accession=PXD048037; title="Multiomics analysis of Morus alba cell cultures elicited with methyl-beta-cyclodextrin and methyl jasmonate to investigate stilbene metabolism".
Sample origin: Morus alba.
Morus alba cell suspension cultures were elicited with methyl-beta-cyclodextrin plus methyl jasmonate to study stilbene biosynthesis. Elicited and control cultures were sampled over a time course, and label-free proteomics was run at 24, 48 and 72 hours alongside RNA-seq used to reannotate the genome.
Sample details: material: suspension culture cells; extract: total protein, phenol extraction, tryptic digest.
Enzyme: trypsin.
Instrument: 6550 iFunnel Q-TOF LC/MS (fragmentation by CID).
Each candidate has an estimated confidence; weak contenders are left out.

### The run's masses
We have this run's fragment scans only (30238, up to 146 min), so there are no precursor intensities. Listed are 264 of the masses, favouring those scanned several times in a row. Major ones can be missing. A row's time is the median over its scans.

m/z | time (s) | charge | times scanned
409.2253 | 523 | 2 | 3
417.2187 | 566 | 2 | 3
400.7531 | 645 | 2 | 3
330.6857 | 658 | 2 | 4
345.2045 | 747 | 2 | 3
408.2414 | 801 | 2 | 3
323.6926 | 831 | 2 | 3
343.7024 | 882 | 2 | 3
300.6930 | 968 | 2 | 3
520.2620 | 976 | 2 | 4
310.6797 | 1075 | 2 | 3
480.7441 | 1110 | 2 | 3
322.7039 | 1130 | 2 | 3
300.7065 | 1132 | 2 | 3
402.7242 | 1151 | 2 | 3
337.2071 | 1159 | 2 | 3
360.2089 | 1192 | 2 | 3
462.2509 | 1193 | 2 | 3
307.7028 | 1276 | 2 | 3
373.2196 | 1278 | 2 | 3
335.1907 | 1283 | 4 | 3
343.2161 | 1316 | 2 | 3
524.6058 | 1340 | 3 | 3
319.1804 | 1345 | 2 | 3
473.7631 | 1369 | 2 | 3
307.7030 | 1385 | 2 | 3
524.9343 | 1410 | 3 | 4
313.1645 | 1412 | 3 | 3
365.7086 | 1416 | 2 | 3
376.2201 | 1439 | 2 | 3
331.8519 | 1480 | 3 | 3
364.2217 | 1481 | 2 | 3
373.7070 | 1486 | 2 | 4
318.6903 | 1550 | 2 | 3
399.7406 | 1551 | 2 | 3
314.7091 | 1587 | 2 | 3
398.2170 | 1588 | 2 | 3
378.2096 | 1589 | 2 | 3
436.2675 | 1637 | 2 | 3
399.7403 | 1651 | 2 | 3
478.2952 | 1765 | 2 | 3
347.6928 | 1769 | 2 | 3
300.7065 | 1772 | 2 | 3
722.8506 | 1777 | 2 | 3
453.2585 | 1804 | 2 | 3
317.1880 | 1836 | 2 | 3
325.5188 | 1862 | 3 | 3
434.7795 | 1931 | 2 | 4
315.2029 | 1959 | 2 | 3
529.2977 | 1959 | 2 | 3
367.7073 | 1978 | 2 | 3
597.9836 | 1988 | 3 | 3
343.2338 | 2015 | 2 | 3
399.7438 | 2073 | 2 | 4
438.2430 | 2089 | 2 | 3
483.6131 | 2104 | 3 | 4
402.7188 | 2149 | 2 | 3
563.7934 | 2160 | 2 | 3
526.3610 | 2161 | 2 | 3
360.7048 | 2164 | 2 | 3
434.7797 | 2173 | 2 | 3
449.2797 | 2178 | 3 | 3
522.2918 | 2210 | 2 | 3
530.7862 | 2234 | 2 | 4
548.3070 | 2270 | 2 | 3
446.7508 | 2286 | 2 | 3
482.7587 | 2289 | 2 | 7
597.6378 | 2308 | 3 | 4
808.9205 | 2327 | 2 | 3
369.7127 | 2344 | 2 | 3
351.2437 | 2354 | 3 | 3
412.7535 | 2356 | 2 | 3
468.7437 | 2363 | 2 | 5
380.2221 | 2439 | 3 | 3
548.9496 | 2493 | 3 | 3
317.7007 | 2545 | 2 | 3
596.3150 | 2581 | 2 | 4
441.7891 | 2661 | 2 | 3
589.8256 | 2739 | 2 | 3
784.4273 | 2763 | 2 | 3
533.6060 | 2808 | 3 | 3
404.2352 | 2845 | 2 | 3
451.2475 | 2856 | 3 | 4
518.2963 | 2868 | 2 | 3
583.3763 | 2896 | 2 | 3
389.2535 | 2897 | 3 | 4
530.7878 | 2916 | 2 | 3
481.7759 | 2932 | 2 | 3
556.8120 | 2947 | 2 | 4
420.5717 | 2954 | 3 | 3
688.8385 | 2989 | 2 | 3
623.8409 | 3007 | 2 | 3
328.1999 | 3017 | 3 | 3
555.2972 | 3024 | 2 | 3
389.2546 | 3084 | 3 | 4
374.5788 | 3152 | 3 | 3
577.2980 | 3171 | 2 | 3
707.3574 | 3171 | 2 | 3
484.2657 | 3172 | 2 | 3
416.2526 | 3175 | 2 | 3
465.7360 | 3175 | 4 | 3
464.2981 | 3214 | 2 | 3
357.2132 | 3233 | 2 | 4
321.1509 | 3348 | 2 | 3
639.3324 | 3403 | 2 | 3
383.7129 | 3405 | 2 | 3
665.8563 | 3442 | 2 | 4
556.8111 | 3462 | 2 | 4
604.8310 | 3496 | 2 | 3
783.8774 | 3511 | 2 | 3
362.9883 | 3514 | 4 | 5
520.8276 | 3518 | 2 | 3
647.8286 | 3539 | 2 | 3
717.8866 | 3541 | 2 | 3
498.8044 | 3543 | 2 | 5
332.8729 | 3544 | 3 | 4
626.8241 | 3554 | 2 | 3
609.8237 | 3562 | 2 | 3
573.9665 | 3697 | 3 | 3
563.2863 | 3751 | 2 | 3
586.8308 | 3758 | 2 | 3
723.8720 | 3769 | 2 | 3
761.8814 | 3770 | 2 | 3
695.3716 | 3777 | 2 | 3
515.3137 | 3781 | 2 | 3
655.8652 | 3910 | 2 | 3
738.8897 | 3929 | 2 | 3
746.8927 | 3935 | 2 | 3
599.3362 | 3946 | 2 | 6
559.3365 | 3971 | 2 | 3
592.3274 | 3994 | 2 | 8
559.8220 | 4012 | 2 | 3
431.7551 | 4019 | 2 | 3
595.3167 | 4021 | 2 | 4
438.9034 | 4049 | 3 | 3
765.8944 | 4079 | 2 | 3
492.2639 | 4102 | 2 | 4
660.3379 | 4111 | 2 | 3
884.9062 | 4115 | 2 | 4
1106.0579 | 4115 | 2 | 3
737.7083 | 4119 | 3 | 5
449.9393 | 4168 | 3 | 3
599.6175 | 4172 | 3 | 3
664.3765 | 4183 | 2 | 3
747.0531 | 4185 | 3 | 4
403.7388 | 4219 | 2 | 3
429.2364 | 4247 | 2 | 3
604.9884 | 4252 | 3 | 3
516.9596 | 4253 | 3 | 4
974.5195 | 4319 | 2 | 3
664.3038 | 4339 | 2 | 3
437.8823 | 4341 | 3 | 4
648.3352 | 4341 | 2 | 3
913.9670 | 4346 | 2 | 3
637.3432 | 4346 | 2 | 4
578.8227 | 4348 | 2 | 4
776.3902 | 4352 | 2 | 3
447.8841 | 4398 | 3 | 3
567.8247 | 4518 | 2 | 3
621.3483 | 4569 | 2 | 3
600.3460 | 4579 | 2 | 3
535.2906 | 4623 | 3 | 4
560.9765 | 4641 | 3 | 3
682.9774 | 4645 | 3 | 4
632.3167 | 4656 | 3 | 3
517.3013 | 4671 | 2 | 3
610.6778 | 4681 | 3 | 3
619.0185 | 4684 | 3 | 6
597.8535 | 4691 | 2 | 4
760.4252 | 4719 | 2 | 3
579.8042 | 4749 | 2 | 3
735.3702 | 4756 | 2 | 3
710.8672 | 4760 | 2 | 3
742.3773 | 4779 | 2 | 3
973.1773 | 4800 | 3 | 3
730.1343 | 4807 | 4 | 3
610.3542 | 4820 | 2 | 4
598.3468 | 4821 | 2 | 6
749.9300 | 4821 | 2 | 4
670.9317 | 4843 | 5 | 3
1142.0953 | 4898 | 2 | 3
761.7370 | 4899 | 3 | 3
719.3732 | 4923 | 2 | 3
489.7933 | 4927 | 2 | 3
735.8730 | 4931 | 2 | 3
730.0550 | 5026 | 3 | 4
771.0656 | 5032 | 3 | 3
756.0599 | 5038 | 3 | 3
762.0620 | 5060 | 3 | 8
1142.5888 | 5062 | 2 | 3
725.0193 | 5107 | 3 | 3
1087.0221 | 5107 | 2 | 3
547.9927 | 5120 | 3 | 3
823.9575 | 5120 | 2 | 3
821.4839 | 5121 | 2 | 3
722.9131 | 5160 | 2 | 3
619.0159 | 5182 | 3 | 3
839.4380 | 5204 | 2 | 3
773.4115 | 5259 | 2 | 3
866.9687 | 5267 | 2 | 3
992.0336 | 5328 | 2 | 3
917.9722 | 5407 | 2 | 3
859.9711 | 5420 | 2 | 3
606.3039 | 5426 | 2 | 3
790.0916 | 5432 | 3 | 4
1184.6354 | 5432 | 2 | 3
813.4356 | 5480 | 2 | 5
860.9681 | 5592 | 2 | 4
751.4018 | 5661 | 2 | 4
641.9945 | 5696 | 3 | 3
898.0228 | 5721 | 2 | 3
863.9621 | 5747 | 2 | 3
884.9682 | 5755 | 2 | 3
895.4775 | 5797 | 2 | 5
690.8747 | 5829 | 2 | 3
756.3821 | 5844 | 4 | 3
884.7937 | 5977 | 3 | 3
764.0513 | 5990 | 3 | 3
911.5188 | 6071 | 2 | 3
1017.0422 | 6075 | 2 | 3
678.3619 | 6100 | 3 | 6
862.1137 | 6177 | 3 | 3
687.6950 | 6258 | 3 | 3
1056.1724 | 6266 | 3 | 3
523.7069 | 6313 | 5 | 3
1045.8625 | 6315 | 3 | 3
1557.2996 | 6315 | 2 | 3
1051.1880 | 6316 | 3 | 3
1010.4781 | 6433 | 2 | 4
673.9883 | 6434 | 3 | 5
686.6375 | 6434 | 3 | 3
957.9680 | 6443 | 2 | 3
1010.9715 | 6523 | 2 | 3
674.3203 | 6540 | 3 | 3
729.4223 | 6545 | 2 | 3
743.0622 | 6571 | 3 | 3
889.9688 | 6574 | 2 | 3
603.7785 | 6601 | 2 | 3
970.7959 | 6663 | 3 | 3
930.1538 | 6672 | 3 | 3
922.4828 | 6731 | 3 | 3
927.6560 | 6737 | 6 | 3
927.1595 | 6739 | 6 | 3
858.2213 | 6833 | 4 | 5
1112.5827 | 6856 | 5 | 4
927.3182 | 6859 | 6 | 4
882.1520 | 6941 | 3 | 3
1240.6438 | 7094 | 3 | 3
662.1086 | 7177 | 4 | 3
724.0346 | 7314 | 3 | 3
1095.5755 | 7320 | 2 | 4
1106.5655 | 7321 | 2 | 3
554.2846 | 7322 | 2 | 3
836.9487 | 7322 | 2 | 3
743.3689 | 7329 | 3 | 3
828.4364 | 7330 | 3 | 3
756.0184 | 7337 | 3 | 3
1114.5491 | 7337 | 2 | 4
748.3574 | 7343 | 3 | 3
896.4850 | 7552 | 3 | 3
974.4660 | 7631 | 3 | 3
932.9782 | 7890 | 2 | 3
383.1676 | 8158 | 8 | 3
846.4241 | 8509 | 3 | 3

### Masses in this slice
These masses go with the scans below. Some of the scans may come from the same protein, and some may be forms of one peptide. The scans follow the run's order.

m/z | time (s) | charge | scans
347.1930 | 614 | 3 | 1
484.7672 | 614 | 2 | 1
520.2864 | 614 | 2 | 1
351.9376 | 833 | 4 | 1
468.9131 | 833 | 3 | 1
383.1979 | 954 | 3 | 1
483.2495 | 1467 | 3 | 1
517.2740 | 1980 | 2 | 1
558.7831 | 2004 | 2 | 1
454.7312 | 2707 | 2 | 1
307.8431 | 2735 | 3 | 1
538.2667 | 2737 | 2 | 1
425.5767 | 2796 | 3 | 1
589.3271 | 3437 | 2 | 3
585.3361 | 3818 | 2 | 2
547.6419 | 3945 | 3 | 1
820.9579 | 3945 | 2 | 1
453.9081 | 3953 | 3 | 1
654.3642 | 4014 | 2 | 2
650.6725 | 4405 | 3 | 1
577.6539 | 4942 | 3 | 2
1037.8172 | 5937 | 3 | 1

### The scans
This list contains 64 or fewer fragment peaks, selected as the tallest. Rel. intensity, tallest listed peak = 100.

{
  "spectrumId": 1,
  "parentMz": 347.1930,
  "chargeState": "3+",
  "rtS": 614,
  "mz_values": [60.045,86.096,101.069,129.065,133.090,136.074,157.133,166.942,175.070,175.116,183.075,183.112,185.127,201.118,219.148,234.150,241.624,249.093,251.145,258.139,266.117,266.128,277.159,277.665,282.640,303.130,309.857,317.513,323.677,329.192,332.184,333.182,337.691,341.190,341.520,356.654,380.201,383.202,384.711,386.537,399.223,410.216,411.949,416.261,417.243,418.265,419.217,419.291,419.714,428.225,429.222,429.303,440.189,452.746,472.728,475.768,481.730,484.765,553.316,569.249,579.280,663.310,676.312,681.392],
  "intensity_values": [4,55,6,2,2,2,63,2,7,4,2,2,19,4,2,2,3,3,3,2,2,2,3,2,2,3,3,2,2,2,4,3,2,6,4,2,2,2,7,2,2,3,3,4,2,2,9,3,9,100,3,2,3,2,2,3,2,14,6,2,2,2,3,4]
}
ID: ALSSQHQIR
Conf.: almost certain
Interpreted peaks: S immonium (60.045), L/I immonium (86.096), Q immonium (101.069), a2+ (157.133), internal SS (175.070), y1+ (175.116), b2+ (185.127), y4++ (277.159), internal SSQ (303.130), y5++ (341.190), parent-NH3+++ (341.520), y6++ (384.711), y3+ (416.261), y7-H2O++ (419.217), y7-NH3++ (419.714), y7++ (428.225), internal SSQH (440.189), y8-H2O++ (475.768), y8++ (484.765), y4+ (553.316), y5+ (681.392)

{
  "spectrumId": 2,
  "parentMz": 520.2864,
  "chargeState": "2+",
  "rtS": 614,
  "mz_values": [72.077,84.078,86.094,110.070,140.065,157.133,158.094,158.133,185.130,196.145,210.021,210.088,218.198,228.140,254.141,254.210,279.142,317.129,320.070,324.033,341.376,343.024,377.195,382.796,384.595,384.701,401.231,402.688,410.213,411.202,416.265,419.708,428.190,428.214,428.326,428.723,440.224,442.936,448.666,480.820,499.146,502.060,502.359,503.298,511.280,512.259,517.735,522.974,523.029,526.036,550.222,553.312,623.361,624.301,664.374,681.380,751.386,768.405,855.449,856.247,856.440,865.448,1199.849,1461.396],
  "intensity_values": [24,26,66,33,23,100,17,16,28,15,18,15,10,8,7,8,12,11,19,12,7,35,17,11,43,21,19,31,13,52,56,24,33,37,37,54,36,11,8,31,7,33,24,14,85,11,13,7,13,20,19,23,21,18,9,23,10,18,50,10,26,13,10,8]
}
Same neutral mass as scan 1, at another charge and at about the same time. Shared peaks include scan 1's b2+, y3+, y4+ and y5+.
ID: ALSSQHQIR
Conf.: almost certain
Interpreted peaks: L/I immonium (86.094), H immonium (110.070), a2+ (157.133), y1-NH3+ (158.094), b2+ (185.130), y3+ (416.265), y7-NH3++ (419.708), parent-H2O++ (511.280), y4+ (553.312), b6+ (624.301), y5+ (681.380), y6-NH3+ (751.386), y6+ (768.405), y7+ (855.449), b8+ (865.448)

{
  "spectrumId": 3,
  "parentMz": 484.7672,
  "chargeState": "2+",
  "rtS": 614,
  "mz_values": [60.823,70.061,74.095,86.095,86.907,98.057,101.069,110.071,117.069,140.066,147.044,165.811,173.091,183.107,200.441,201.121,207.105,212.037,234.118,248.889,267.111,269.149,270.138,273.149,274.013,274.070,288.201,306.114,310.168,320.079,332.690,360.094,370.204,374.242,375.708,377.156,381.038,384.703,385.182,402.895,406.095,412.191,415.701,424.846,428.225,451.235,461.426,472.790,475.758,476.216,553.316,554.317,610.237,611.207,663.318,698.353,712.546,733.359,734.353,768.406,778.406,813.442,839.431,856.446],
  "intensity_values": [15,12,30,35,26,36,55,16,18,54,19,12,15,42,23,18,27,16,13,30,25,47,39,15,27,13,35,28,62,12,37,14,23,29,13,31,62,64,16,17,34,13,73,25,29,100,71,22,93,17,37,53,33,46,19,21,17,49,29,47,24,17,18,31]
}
Against scan 1, the neutral mass is about 71.04 Da lighter. The peaks in common include scan 1's y4+, y6++ and y7++.
ID: LSSQHQIR
Conf.: highly likely
Interpreted peaks: L/I immonium (86.095), Q immonium (101.069), H immonium (110.071), b2+ (201.121), b3-H2O+ (270.138), y2+ (288.201), y6-H2O++ (375.708), y6++ (384.703), y7++ (428.225), parent-H2O++ (475.758), y4+ (553.316), b6-H2O+ (663.318), y6+ (768.406)

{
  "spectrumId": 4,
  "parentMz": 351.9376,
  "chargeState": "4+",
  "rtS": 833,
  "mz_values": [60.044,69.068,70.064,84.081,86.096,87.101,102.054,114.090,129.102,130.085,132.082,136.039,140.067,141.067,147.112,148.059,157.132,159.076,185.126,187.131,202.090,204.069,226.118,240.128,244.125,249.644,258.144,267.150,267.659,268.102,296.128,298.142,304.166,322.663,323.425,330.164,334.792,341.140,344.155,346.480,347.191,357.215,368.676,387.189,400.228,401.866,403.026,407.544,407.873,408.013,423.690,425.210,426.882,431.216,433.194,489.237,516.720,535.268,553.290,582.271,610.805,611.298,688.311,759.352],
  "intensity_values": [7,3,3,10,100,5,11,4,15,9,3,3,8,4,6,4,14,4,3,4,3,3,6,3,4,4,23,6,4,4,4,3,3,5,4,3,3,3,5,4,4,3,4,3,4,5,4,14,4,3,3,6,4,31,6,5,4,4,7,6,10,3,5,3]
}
ID: LADKLESDEKEK
Conf.: almost certain
Interpreted peaks: S immonium (60.044), K-NH3 immonium (84.081), L/I immonium (86.096), L/I immonium isotope (87.101), E immonium (102.054), y1-H2O+ (129.102), y1-NH3+ (130.085), y1+ (147.112), a2+ (157.132), b2+ (185.126), y2-H2O+ (258.144), y4++ (267.150), internal LES (330.164), internal DKL (357.215), internal EKE (387.189), y10+++ (407.544), y7-H2O++ (423.690), y11+++ (431.216), y8++ (489.237), y9++ (553.290), y10++ (610.805)

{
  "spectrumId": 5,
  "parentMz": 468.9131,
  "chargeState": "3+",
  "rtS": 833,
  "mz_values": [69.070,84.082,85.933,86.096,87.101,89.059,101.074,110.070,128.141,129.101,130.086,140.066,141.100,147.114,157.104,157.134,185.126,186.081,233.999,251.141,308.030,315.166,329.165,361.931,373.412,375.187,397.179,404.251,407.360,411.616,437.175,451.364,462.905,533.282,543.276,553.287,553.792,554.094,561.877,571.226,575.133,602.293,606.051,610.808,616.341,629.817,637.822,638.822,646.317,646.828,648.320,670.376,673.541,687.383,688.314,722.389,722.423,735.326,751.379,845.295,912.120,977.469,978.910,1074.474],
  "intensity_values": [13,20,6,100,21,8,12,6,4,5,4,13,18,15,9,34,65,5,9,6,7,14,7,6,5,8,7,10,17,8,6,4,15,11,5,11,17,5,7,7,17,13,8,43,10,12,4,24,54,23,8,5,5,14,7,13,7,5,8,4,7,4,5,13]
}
The same neutral mass as scan 4, at another charge and at about the same time. Recurring here: that scan's b2+, y1+, y9++ and y10++.
ID: LADKLESDEKEK
Conf.: almost certain
Interpreted peaks: L/I immonium (86.096), L/I immonium isotope (87.101), y1-H2O+ (129.101), y1-NH3+ (130.086), y1+ (147.114), a2+ (157.134), b2+ (185.126), internal ADK (315.166), y3+ (404.251), parent-H2O+++ (462.905), y9++ (553.287), y10-NH3++ (602.293), y10++ (610.808), b11++ (629.817), y11-NH3++ (637.822), y11++ (646.317), y5+ (648.320), b6+ (670.376), y8+ (977.469)

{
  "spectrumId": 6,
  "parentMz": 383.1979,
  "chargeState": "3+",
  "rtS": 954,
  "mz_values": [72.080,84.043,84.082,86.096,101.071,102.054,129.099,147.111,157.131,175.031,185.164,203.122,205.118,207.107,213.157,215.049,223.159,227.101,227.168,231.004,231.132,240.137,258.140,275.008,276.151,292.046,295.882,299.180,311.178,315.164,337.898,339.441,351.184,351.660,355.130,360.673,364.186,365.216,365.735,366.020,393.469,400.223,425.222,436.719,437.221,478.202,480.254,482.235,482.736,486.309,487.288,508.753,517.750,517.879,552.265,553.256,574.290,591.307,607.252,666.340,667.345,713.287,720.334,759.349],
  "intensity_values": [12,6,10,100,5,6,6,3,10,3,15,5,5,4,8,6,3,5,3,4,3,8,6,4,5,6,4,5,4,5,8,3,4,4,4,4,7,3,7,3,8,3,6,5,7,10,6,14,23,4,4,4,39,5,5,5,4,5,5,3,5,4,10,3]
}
Relative to scan 5, this peptide measures about 257.15 Da lighter. Recurring here: scan 5's y1+. Moved by the same mass, divided by the ion's charge: that scan's y8+ to 720.334 (y6+ here), y10++ to 482.235 (y8++ here), y11++ to 517.750 (y9++ here).
ID: LADKLESDEK
Conf.: almost certain
Interpreted peaks: E-H2O immonium (84.043), L/I immonium (86.096), E immonium (102.054), y1+ (147.111), a2+ (157.131), y2-H2O+ (258.140), y2+ (276.151), internal ADK (315.164), y6-H2O++ (351.660), y6++ (360.673), b8++ (436.719), y4+ (478.202), y8++ (482.235), y9-H2O++ (508.753), y9++ (517.750), parent++ (574.290), y5+ (607.252), y6+ (720.334)

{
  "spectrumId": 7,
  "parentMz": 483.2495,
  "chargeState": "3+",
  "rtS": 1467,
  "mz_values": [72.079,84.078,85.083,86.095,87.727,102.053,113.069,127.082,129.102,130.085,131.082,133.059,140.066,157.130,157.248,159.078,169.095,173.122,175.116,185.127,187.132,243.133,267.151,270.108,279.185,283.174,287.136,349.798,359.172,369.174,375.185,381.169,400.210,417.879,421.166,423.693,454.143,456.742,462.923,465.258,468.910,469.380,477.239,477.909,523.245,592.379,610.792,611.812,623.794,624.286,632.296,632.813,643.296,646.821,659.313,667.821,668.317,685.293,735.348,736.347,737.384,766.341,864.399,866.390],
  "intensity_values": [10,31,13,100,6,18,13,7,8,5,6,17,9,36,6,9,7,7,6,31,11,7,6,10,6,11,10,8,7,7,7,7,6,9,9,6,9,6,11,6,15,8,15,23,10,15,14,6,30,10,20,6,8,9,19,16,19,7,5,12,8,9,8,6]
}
ID: LADK(carb)LESDEKEK
Conf.: less likely
Interpreted peaks: L/I immonium (86.095), E immonium (102.053), y1-H2O+ (129.102), y1-NH3+ (130.085), a2+ (157.130), b2+ (185.127), y4++ (267.151), y6-H2O++ (359.172), y7-H2O++ (423.693), parent-H2O+++ (477.239), y10-NH3++ (623.794), y10++ (632.296), y11-NH3++ (659.313), y11++ (667.821), y11++ isotope (668.317), y6+ (735.348), y7+ (864.399)

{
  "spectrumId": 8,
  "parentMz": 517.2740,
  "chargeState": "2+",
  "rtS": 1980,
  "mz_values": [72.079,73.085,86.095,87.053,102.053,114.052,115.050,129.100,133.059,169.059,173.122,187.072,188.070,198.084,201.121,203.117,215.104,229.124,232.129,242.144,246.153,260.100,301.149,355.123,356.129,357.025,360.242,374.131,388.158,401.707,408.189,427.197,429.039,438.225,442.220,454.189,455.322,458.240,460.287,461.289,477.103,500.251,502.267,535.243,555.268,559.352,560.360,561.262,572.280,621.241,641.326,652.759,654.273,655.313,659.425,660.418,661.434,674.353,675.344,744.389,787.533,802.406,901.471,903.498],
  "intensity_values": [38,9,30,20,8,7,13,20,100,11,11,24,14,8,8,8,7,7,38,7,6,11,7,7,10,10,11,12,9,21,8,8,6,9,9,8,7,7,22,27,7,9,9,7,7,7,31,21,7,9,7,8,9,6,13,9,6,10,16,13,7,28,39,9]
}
ID: DGKPYIQVN
Conf.: highly likely
Interpreted peaks: V immonium (72.079), L/I immonium (86.095), y1-H2O+ (115.050), y1+ (133.059), y2-NH3+ (215.104), y2+ (232.129), b3+ (301.149), b7++ (401.707), internal PYIQ (502.267), b5+ (561.262), b6+ (674.353), b7+ (802.406), b8+ (901.471)

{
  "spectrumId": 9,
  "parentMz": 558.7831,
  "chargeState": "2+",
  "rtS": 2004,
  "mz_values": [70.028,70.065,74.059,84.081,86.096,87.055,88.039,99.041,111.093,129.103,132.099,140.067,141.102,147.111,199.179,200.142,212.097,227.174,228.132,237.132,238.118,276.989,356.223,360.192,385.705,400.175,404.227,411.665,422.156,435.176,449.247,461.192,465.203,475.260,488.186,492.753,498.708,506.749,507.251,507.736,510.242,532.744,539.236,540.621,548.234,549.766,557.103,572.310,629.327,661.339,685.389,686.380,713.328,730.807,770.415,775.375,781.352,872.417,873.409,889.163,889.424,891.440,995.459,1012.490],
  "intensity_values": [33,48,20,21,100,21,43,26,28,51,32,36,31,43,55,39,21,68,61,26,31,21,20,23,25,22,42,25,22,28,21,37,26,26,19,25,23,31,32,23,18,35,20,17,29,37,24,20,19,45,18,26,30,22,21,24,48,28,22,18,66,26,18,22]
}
ID: NLNNWATQR
Conf.: almost certain
Interpreted peaks: T immonium (74.059), L/I immonium (86.096), a1+ (87.055), a2+ (200.142), b2+ (228.132), y3+ (404.227), y4+ (475.260), y8-H2O++ (492.753), parent-H2O++ (549.766), y5+ (661.339), b6+ (713.328), y6+ (775.375), y7-NH3+ (872.417), y7+ (889.424)

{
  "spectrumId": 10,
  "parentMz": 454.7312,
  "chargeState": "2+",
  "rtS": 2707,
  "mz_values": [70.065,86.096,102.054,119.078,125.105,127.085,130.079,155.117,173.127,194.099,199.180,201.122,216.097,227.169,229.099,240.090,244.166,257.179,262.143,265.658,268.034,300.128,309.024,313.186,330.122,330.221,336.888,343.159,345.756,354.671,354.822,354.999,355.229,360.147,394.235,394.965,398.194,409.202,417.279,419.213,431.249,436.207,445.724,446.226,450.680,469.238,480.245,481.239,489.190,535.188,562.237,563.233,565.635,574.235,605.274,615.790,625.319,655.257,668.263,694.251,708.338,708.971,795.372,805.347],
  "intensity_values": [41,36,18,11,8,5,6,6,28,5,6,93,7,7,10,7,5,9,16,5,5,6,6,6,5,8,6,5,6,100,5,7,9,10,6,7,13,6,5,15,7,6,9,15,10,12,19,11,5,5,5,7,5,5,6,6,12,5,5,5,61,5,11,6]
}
ID: LSPMAFDK
Conf.: highly likely
Interpreted peaks: P immonium (70.065), L/I immonium (86.096), a2+ (173.127), b2+ (201.122), internal PM (229.099), y2+ (262.143), y6++ (354.671), y7++ (398.194), y3+ (409.202), parent-H2O++ (445.724), parent-NH3++ (446.226), y4+ (480.245), y6+ (708.338), y7+ (795.372)

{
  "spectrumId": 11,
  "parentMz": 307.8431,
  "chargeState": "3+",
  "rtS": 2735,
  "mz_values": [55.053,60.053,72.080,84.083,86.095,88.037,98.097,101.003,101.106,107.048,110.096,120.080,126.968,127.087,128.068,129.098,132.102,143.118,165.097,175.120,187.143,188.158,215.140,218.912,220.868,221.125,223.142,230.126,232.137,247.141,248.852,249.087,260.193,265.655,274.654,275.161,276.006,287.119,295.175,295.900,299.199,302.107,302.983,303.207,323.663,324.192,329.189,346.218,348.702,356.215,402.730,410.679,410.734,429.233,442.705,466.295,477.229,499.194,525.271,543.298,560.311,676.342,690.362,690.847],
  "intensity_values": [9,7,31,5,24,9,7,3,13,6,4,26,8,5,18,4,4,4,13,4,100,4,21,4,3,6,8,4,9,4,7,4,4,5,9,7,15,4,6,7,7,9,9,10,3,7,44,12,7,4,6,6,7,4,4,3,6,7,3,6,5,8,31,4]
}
ID: TIFDVK(carb)R
Conf.: highly likely
Interpreted peaks: V immonium (72.080), L/I immonium (86.095), F immonium (120.080), y2-NH3++ (165.097), y1+ (175.120), a2+ (187.143), b2+ (215.140), y2-NH3+ (329.189), y2+ (346.218), y6++ (410.734), b4+ (477.229), y4-NH3+ (543.298), y4+ (560.311), y5-NH3+ (690.362)

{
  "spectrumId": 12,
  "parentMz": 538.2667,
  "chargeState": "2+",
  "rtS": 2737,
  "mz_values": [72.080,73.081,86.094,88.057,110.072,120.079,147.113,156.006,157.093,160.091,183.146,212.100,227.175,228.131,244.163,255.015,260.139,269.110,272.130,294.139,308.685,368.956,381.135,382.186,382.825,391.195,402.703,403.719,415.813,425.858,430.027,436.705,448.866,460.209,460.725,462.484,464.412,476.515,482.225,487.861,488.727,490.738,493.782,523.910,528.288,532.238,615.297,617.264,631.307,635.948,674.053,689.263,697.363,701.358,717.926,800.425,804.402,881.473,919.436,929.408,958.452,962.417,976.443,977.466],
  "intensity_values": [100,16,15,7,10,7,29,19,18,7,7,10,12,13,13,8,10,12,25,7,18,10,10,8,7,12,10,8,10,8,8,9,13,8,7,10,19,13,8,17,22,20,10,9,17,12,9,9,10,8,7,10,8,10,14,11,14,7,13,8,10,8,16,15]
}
ID: VGDFEMHLK
Conf.: almost certain
Interpreted peaks: V immonium (72.080), L/I immonium (86.094), H immonium (110.072), F immonium (120.079), y1+ (147.113), b2+ (157.093), internal MHL (382.186), y6++ (402.703), y7++ (460.209), y8++ (488.727), y4+ (528.288), y6+ (804.402), y7+ (919.436), b8+ (929.408), y8-H2O+ (958.452), y8+ (976.443)

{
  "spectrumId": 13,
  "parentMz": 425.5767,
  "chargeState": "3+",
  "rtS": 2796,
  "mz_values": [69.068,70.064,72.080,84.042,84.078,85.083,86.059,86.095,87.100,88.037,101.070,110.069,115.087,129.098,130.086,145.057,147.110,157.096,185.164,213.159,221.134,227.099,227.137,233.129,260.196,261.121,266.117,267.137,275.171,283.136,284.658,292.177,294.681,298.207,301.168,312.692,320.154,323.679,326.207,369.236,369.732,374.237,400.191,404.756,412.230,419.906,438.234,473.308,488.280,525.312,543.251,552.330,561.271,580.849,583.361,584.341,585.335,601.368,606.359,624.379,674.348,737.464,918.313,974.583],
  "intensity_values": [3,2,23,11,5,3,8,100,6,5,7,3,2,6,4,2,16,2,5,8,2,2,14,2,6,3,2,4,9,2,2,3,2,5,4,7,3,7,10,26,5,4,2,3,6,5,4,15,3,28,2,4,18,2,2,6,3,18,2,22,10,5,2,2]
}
Against scan 8, the neutral mass is about 241.17 Da heavier. The peaks in common include that scan's b5+ and b6+. Moved by the same mass: scan 8's y1+ to 374.237 (y3+ here), y2+ to 473.308 (y4+ here).
ID: DGKPYIQVNIK
Conf.: almost certain
Interpreted peaks: P immonium (70.064), V immonium (72.080), L/I immonium (86.095), L/I immonium isotope (87.100), Q immonium (101.070), y1-NH3+ (130.086), internal PY-CO (233.129), y2+ (260.196), internal PY (261.121), b3-H2O+ (283.136), y3+ (374.237), parent-NH3+++ (419.906), y4+ (473.308), b5-H2O+ (543.251), b5+ (561.271), y5-NH3+ (584.341), y5+ (601.368), b6+ (674.348), y8+ (974.583)

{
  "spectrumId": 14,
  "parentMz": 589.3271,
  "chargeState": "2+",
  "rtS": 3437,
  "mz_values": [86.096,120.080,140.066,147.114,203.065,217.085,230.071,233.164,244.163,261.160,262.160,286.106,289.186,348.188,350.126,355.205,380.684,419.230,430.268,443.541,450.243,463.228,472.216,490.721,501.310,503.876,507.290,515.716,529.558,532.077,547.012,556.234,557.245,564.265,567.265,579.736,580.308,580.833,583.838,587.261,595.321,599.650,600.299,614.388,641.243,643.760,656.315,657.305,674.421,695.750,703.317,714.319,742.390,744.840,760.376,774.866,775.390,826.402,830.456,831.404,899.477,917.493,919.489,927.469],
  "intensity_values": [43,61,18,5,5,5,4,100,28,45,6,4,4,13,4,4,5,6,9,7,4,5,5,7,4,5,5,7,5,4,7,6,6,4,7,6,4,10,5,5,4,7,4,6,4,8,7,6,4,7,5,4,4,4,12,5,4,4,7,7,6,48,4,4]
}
ID: FISDTLASVPK
Conf.: almost certain
Interpreted peaks: L/I immonium (86.096), F immonium (120.080), y1+ (147.114), internal SD (203.065), a2+ (233.164), y2+ (244.163), b2+ (261.160), b3+ (348.188), y4+ (430.268), y9-H2O++ (450.243), y5+ (501.310), b5+ (564.265), y6+ (614.388), y8+ (830.456), y9-H2O+ (899.477), y9+ (917.493)

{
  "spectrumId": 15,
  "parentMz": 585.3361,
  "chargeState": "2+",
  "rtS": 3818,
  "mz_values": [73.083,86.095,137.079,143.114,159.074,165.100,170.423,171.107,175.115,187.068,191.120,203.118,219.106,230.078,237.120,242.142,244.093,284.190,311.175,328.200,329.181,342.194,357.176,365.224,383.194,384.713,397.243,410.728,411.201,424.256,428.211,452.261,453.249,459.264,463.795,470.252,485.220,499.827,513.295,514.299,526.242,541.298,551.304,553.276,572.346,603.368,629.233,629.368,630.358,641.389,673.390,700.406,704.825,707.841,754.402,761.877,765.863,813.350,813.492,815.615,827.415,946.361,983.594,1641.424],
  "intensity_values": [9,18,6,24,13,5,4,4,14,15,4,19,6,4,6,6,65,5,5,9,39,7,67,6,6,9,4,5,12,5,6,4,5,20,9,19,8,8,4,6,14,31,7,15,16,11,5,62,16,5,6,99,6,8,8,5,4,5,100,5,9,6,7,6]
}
ID: DAGIIAGLNVAR
Conf.: almost certain
Interpreted peaks: L/I immonium (86.095), a2+ (159.074), y1+ (175.115), b2+ (187.068), b3+ (244.093), y3-NH3+ (328.200), a4+ (329.181), y7-NH3++ (342.194), b4+ (357.176), y4+ (459.264), y9++ (463.795), b5+ (470.252), b6+ (541.298), y5+ (572.346), y6+ (629.368), y7+ (700.406), y8+ (813.492), y10+ (983.594)

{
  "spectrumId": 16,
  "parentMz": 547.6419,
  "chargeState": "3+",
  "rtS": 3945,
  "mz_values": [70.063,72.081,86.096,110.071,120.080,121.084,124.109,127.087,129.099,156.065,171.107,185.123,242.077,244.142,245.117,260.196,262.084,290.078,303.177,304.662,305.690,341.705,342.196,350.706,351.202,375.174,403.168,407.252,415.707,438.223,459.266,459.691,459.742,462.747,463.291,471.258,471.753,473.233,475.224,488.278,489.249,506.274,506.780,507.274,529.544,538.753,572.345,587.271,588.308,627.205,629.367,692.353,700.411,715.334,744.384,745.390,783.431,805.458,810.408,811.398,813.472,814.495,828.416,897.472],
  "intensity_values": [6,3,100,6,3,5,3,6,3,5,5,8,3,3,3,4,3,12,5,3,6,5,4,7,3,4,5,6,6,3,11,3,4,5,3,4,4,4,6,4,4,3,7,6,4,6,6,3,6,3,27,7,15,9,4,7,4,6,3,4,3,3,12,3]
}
ID: (carb)-QATKDAGIIAGLNVAR
Conf.: less likely
Other candidates: QATK(carb)DAGIIAGLNVAR (less likely)
Interpreted peaks for the leading candidate: V immonium (72.081), L/I immonium (86.096), y7-NH3++ (342.196), y7++ (350.706), y8++ (407.252), y4+ (459.266), b9-NH3++ (462.747), b9++ (471.258), b10++ (506.780), y5+ (572.345), b5+ (587.271), y6+ (629.367), y7+ (700.411), b7+ (715.334), b8-H2O+ (810.408), b8-NH3+ (811.398), b8+ (828.416)

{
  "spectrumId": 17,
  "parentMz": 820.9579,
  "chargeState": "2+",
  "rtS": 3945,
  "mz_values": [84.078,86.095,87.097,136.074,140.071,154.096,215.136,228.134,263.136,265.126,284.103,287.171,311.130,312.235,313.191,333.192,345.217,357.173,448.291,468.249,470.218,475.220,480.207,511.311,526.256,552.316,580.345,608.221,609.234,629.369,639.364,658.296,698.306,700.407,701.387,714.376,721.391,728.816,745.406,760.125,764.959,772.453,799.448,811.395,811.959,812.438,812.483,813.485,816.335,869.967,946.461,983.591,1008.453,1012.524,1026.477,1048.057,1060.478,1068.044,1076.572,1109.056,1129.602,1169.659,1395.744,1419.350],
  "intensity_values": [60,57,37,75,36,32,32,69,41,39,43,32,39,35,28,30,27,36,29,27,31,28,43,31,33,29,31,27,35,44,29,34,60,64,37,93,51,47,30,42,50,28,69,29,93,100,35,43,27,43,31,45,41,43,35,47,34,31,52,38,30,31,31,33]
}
ID: QATK(carb)DAGIIAGLNVAR
Conf.: less likely
Interpreted peaks: L/I immonium (86.095), y3+ (345.217), internal DAGI (357.173), y6+ (629.369), b7-NH3+ (698.306), y7+ (700.407), y14++ (721.391), b8-NH3+ (811.395), parent-H2O++ (811.959), parent-NH3++ (812.438), y8+ (813.485), y10+ (983.591), b10+ (1012.524), y12+ (1169.659), b14+ (1395.744)

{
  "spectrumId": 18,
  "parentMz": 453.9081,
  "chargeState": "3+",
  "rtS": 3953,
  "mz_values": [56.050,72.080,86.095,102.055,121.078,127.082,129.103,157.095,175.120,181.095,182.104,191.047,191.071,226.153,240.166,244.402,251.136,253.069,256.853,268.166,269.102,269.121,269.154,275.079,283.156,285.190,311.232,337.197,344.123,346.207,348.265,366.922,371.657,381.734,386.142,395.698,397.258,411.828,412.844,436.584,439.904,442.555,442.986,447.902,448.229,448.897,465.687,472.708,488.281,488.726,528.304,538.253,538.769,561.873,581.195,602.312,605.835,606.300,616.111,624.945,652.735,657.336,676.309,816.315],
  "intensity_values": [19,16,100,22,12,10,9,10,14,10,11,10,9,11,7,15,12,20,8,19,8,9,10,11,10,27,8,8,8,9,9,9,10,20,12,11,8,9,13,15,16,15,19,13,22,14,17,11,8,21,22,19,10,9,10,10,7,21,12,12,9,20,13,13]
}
ID: LK(carb)VGDFEMHLK
Conf.: about even
Other candidates: (carb)-LKVGDFEMHLK (less likely)
Interpreted peaks for the leading candidate: V immonium (72.080), L/I immonium (86.095), E immonium (102.055), y1-H2O+ (129.103), b2-NH3+ (268.166), b2+ (285.190), y3+ (397.258), parent-H2O+++ (447.902), parent-NH3+++ (448.229), y8++ (488.726), y4+ (528.304), y9++ (538.253), y5+ (657.336)

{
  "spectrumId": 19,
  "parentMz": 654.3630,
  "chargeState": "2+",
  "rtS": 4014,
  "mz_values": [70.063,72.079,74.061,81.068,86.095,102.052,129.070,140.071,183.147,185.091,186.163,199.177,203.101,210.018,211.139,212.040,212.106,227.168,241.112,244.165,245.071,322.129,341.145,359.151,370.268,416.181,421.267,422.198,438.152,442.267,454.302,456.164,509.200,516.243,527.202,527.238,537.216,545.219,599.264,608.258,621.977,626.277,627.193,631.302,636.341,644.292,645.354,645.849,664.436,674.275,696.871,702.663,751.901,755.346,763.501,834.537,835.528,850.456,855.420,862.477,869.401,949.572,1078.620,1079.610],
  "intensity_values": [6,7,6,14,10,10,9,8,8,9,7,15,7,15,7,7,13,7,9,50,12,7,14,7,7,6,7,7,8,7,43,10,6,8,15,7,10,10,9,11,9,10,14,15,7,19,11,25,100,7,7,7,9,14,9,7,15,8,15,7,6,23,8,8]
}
ID: GATEDAVPIPLPK
Conf.: almost certain
Interpreted peaks: P immonium (70.063), V immonium (72.079), T immonium (74.061), L/I immonium (86.095), b3-H2O+ (212.106), y2+ (244.165), b4-H2O+ (341.145), b4+ (359.151), y4+ (454.302), b5-H2O+ (456.164), b6-H2O+ (527.202), b6+ (545.219), b7-H2O+ (626.277), b7+ (644.292), parent-H2O++ (645.354), parent-NH3++ (645.849), y6+ (664.436), y7+ (763.501), y8+ (834.537), y9+ (949.572), y10+ (1078.620)

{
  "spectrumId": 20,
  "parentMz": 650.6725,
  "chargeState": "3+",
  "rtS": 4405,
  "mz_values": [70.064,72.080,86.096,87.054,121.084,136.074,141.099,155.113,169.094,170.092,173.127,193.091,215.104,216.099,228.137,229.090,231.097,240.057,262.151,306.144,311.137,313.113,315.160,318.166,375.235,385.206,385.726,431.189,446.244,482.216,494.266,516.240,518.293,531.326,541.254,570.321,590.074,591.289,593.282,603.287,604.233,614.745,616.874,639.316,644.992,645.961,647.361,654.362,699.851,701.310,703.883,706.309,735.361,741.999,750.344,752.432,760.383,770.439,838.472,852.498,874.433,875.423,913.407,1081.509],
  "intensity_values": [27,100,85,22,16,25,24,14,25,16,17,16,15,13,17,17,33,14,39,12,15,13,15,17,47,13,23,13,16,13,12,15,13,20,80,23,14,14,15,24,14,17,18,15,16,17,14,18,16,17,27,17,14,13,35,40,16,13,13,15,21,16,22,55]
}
ID: IK(carb)DAVVTVPAYFNDAQR
Conf.: less likely
Other candidates: (carb)-IKDAVVTVPAYFNDAQR (less likely)
Interpreted peaks for the leading candidate: P immonium (70.064), V immonium (72.080), L/I immonium (86.096), N immonium (87.054), Y immonium (136.074), internal YF (311.137), internal DAVV (385.206), b7++ (385.726), y9++ (541.254), b5+ (570.321), y5+ (603.287), parent-NH3+++ (644.992), y6+ (750.344), b7-H2O+ (752.432), b7+ (770.439), b8-NH3+ (852.498), y7+ (913.407), y9+ (1081.509)

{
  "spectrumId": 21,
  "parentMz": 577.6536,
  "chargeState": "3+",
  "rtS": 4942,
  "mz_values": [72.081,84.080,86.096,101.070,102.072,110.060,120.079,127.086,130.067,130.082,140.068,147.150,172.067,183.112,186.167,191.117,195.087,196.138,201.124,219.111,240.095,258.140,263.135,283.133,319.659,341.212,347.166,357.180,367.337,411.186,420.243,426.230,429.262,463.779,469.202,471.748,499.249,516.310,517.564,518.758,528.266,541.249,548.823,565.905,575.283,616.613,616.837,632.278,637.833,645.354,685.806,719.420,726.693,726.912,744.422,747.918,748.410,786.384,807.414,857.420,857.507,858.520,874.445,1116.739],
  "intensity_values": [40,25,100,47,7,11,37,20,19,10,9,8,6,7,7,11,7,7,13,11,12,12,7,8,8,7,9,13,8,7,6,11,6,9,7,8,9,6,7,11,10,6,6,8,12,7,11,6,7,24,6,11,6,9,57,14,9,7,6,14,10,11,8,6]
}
ID: ENIEKLM(ox)LQAKELR
Conf.: about even
Interpreted peaks: K-NH3 immonium (84.080), L/I immonium (86.096), Q immonium (101.070), Q immonium isotope (102.072), b3+ (357.180), y7++ (429.262), y6+ (744.422), b7-NH3+ (857.420), y7+ (857.507), b7+ (874.445)

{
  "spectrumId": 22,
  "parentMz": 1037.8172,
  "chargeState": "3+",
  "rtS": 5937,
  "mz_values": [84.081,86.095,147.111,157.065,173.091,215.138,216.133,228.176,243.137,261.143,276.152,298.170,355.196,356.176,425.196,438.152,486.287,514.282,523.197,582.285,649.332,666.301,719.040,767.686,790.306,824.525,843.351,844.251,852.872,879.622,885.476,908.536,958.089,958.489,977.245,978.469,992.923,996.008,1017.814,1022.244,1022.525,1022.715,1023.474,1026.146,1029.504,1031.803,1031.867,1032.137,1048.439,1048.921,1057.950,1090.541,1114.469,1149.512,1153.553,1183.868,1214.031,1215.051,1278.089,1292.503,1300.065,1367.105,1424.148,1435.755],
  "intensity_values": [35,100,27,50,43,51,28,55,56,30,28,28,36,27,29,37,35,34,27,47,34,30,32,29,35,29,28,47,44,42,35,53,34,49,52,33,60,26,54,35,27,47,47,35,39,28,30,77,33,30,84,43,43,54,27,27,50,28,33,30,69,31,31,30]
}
ID: IETAVK(carb)EALEWLDDNQSAEKEDYDEK
Conf.: about even
Interpreted peaks: K-NH3 immonium (84.081), L/I immonium (86.095), y1+ (147.111), a2+ (215.138), b2+ (243.137), y2+ (276.152), b5+ (514.282), y14++ (843.351), b8+ (885.476), y16++ (992.923), parent-H2O+++ (1031.803), parent-NH3+++ (1032.137), y17-H2O++ (1048.439), y17-NH3++ (1048.921), y19++ (1149.512), y20++ (1214.031)

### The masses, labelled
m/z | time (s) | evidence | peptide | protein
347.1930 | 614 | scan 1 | ALSSQHQIR | Luminal-binding protein 5 (W9RWI9)
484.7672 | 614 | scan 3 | LSSQHQIR | Luminal-binding protein 5 (W9RWI9)
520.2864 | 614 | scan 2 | ALSSQHQIR | Luminal-binding protein 5 (W9RWI9)
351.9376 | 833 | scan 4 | LADKLESDEKEK | Luminal-binding protein 5 (W9RWI9)
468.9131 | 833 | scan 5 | LADKLESDEKEK | Luminal-binding protein 5 (W9RWI9)
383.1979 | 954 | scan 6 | LADKLESDEK | Luminal-binding protein 5 (W9RWI9)
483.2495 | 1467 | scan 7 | LADK(carb)LESDEKEK (only a guess) | Luminal-binding protein 5 (W9RWI9), if the peptide is right
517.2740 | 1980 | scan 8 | DGKPYIQVN | Luminal-binding protein 5 (W9RWI9)
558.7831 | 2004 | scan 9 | NLNNWATQR | Activator of Hsp90 ATPase AHSA1-like N-terminal domain-containing protein (W9QUG2)
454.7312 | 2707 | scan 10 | LSPMAFDK | EIF3F/CSN6-like C-terminal domain-containing protein (W9QY95)
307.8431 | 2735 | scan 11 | TIFDVK(carb)R | Luminal-binding protein 5 (W9RWI9)
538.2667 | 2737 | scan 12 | VGDFEMHLK | Lipoyl-binding domain-containing protein (W9QJ96)
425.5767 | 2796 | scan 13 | DGKPYIQVNIK | Luminal-binding protein 5 (W9RWI9)
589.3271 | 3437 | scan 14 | FISDTLASVPK | EIF3F/CSN6-like C-terminal domain-containing protein (W9QY95)
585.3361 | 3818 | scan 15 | DAGIIAGLNVAR | Luminal-binding protein 5 (W9RWI9)
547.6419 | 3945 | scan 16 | (carb)-QATKDAGIIAGLNVAR (only a guess) | Luminal-binding protein 5 (W9RWI9), if the peptide is right
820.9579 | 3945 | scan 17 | QATK(carb)DAGIIAGLNVAR (only a guess) | Luminal-binding protein 5 (W9RWI9), if the peptide is right
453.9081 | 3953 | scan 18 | LK(carb)VGDFEMHLK (site uncertain) | Lipoyl-binding domain-containing protein (W9QJ96)
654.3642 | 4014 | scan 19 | GATEDAVPIPLPK | Activator of Hsp90 ATPase AHSA1-like N-terminal domain-containing protein (W9QUG2)
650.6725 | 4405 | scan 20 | IK(carb)DAVVTVPAYFNDAQR (only a guess) | Luminal-binding protein 5 (W9RWI9), if the peptide is right
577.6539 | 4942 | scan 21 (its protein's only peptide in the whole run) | ENIEKLM(ox)LQAKELR (uncertain) | PROP1-like PPR domain-containing protein (W9RCX1), if the peptide is right (rests on one peptide)
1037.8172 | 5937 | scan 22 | IETAVK(carb)EALEWLDDNQSAEKEDYDEK (only a guess) | Luminal-binding protein 5 (W9RWI9), if the peptide is right

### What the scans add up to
- Scans 1, 2, 3, 4, 5, 6, 8, 11, 13 and 15: 8 peptides of Luminal-binding protein 5 (L484_007819, W9RWI9, Morus notabilis). These scans cover residues 98-104, 130-140, 193-204, 305-313 and 591-602 of its 667 residues. Scans 7, 16, 17, 20 and 22 may belong here too.
- Scans 9 and 19: 2 peptides of Activator of Hsp90 ATPase AHSA1-like N-terminal domain-containing protein (L484_020747, W9QUG2, Morus notabilis). These scans cover residues 32-44 and 86-94 of its 194 residues.
- Scans 10 and 14: 2 peptides of EIF3F/CSN6-like C-terminal domain-containing protein (L484_026378, W9QY95, Morus notabilis). These scans cover residues 86-104 of its 140 residues.
- Scans 12 and 18: 2 peptides of Lipoyl-binding domain-containing protein (L484_012276, W9QJ96, Morus notabilis). These scans cover residues 118-128 of its 285 residues.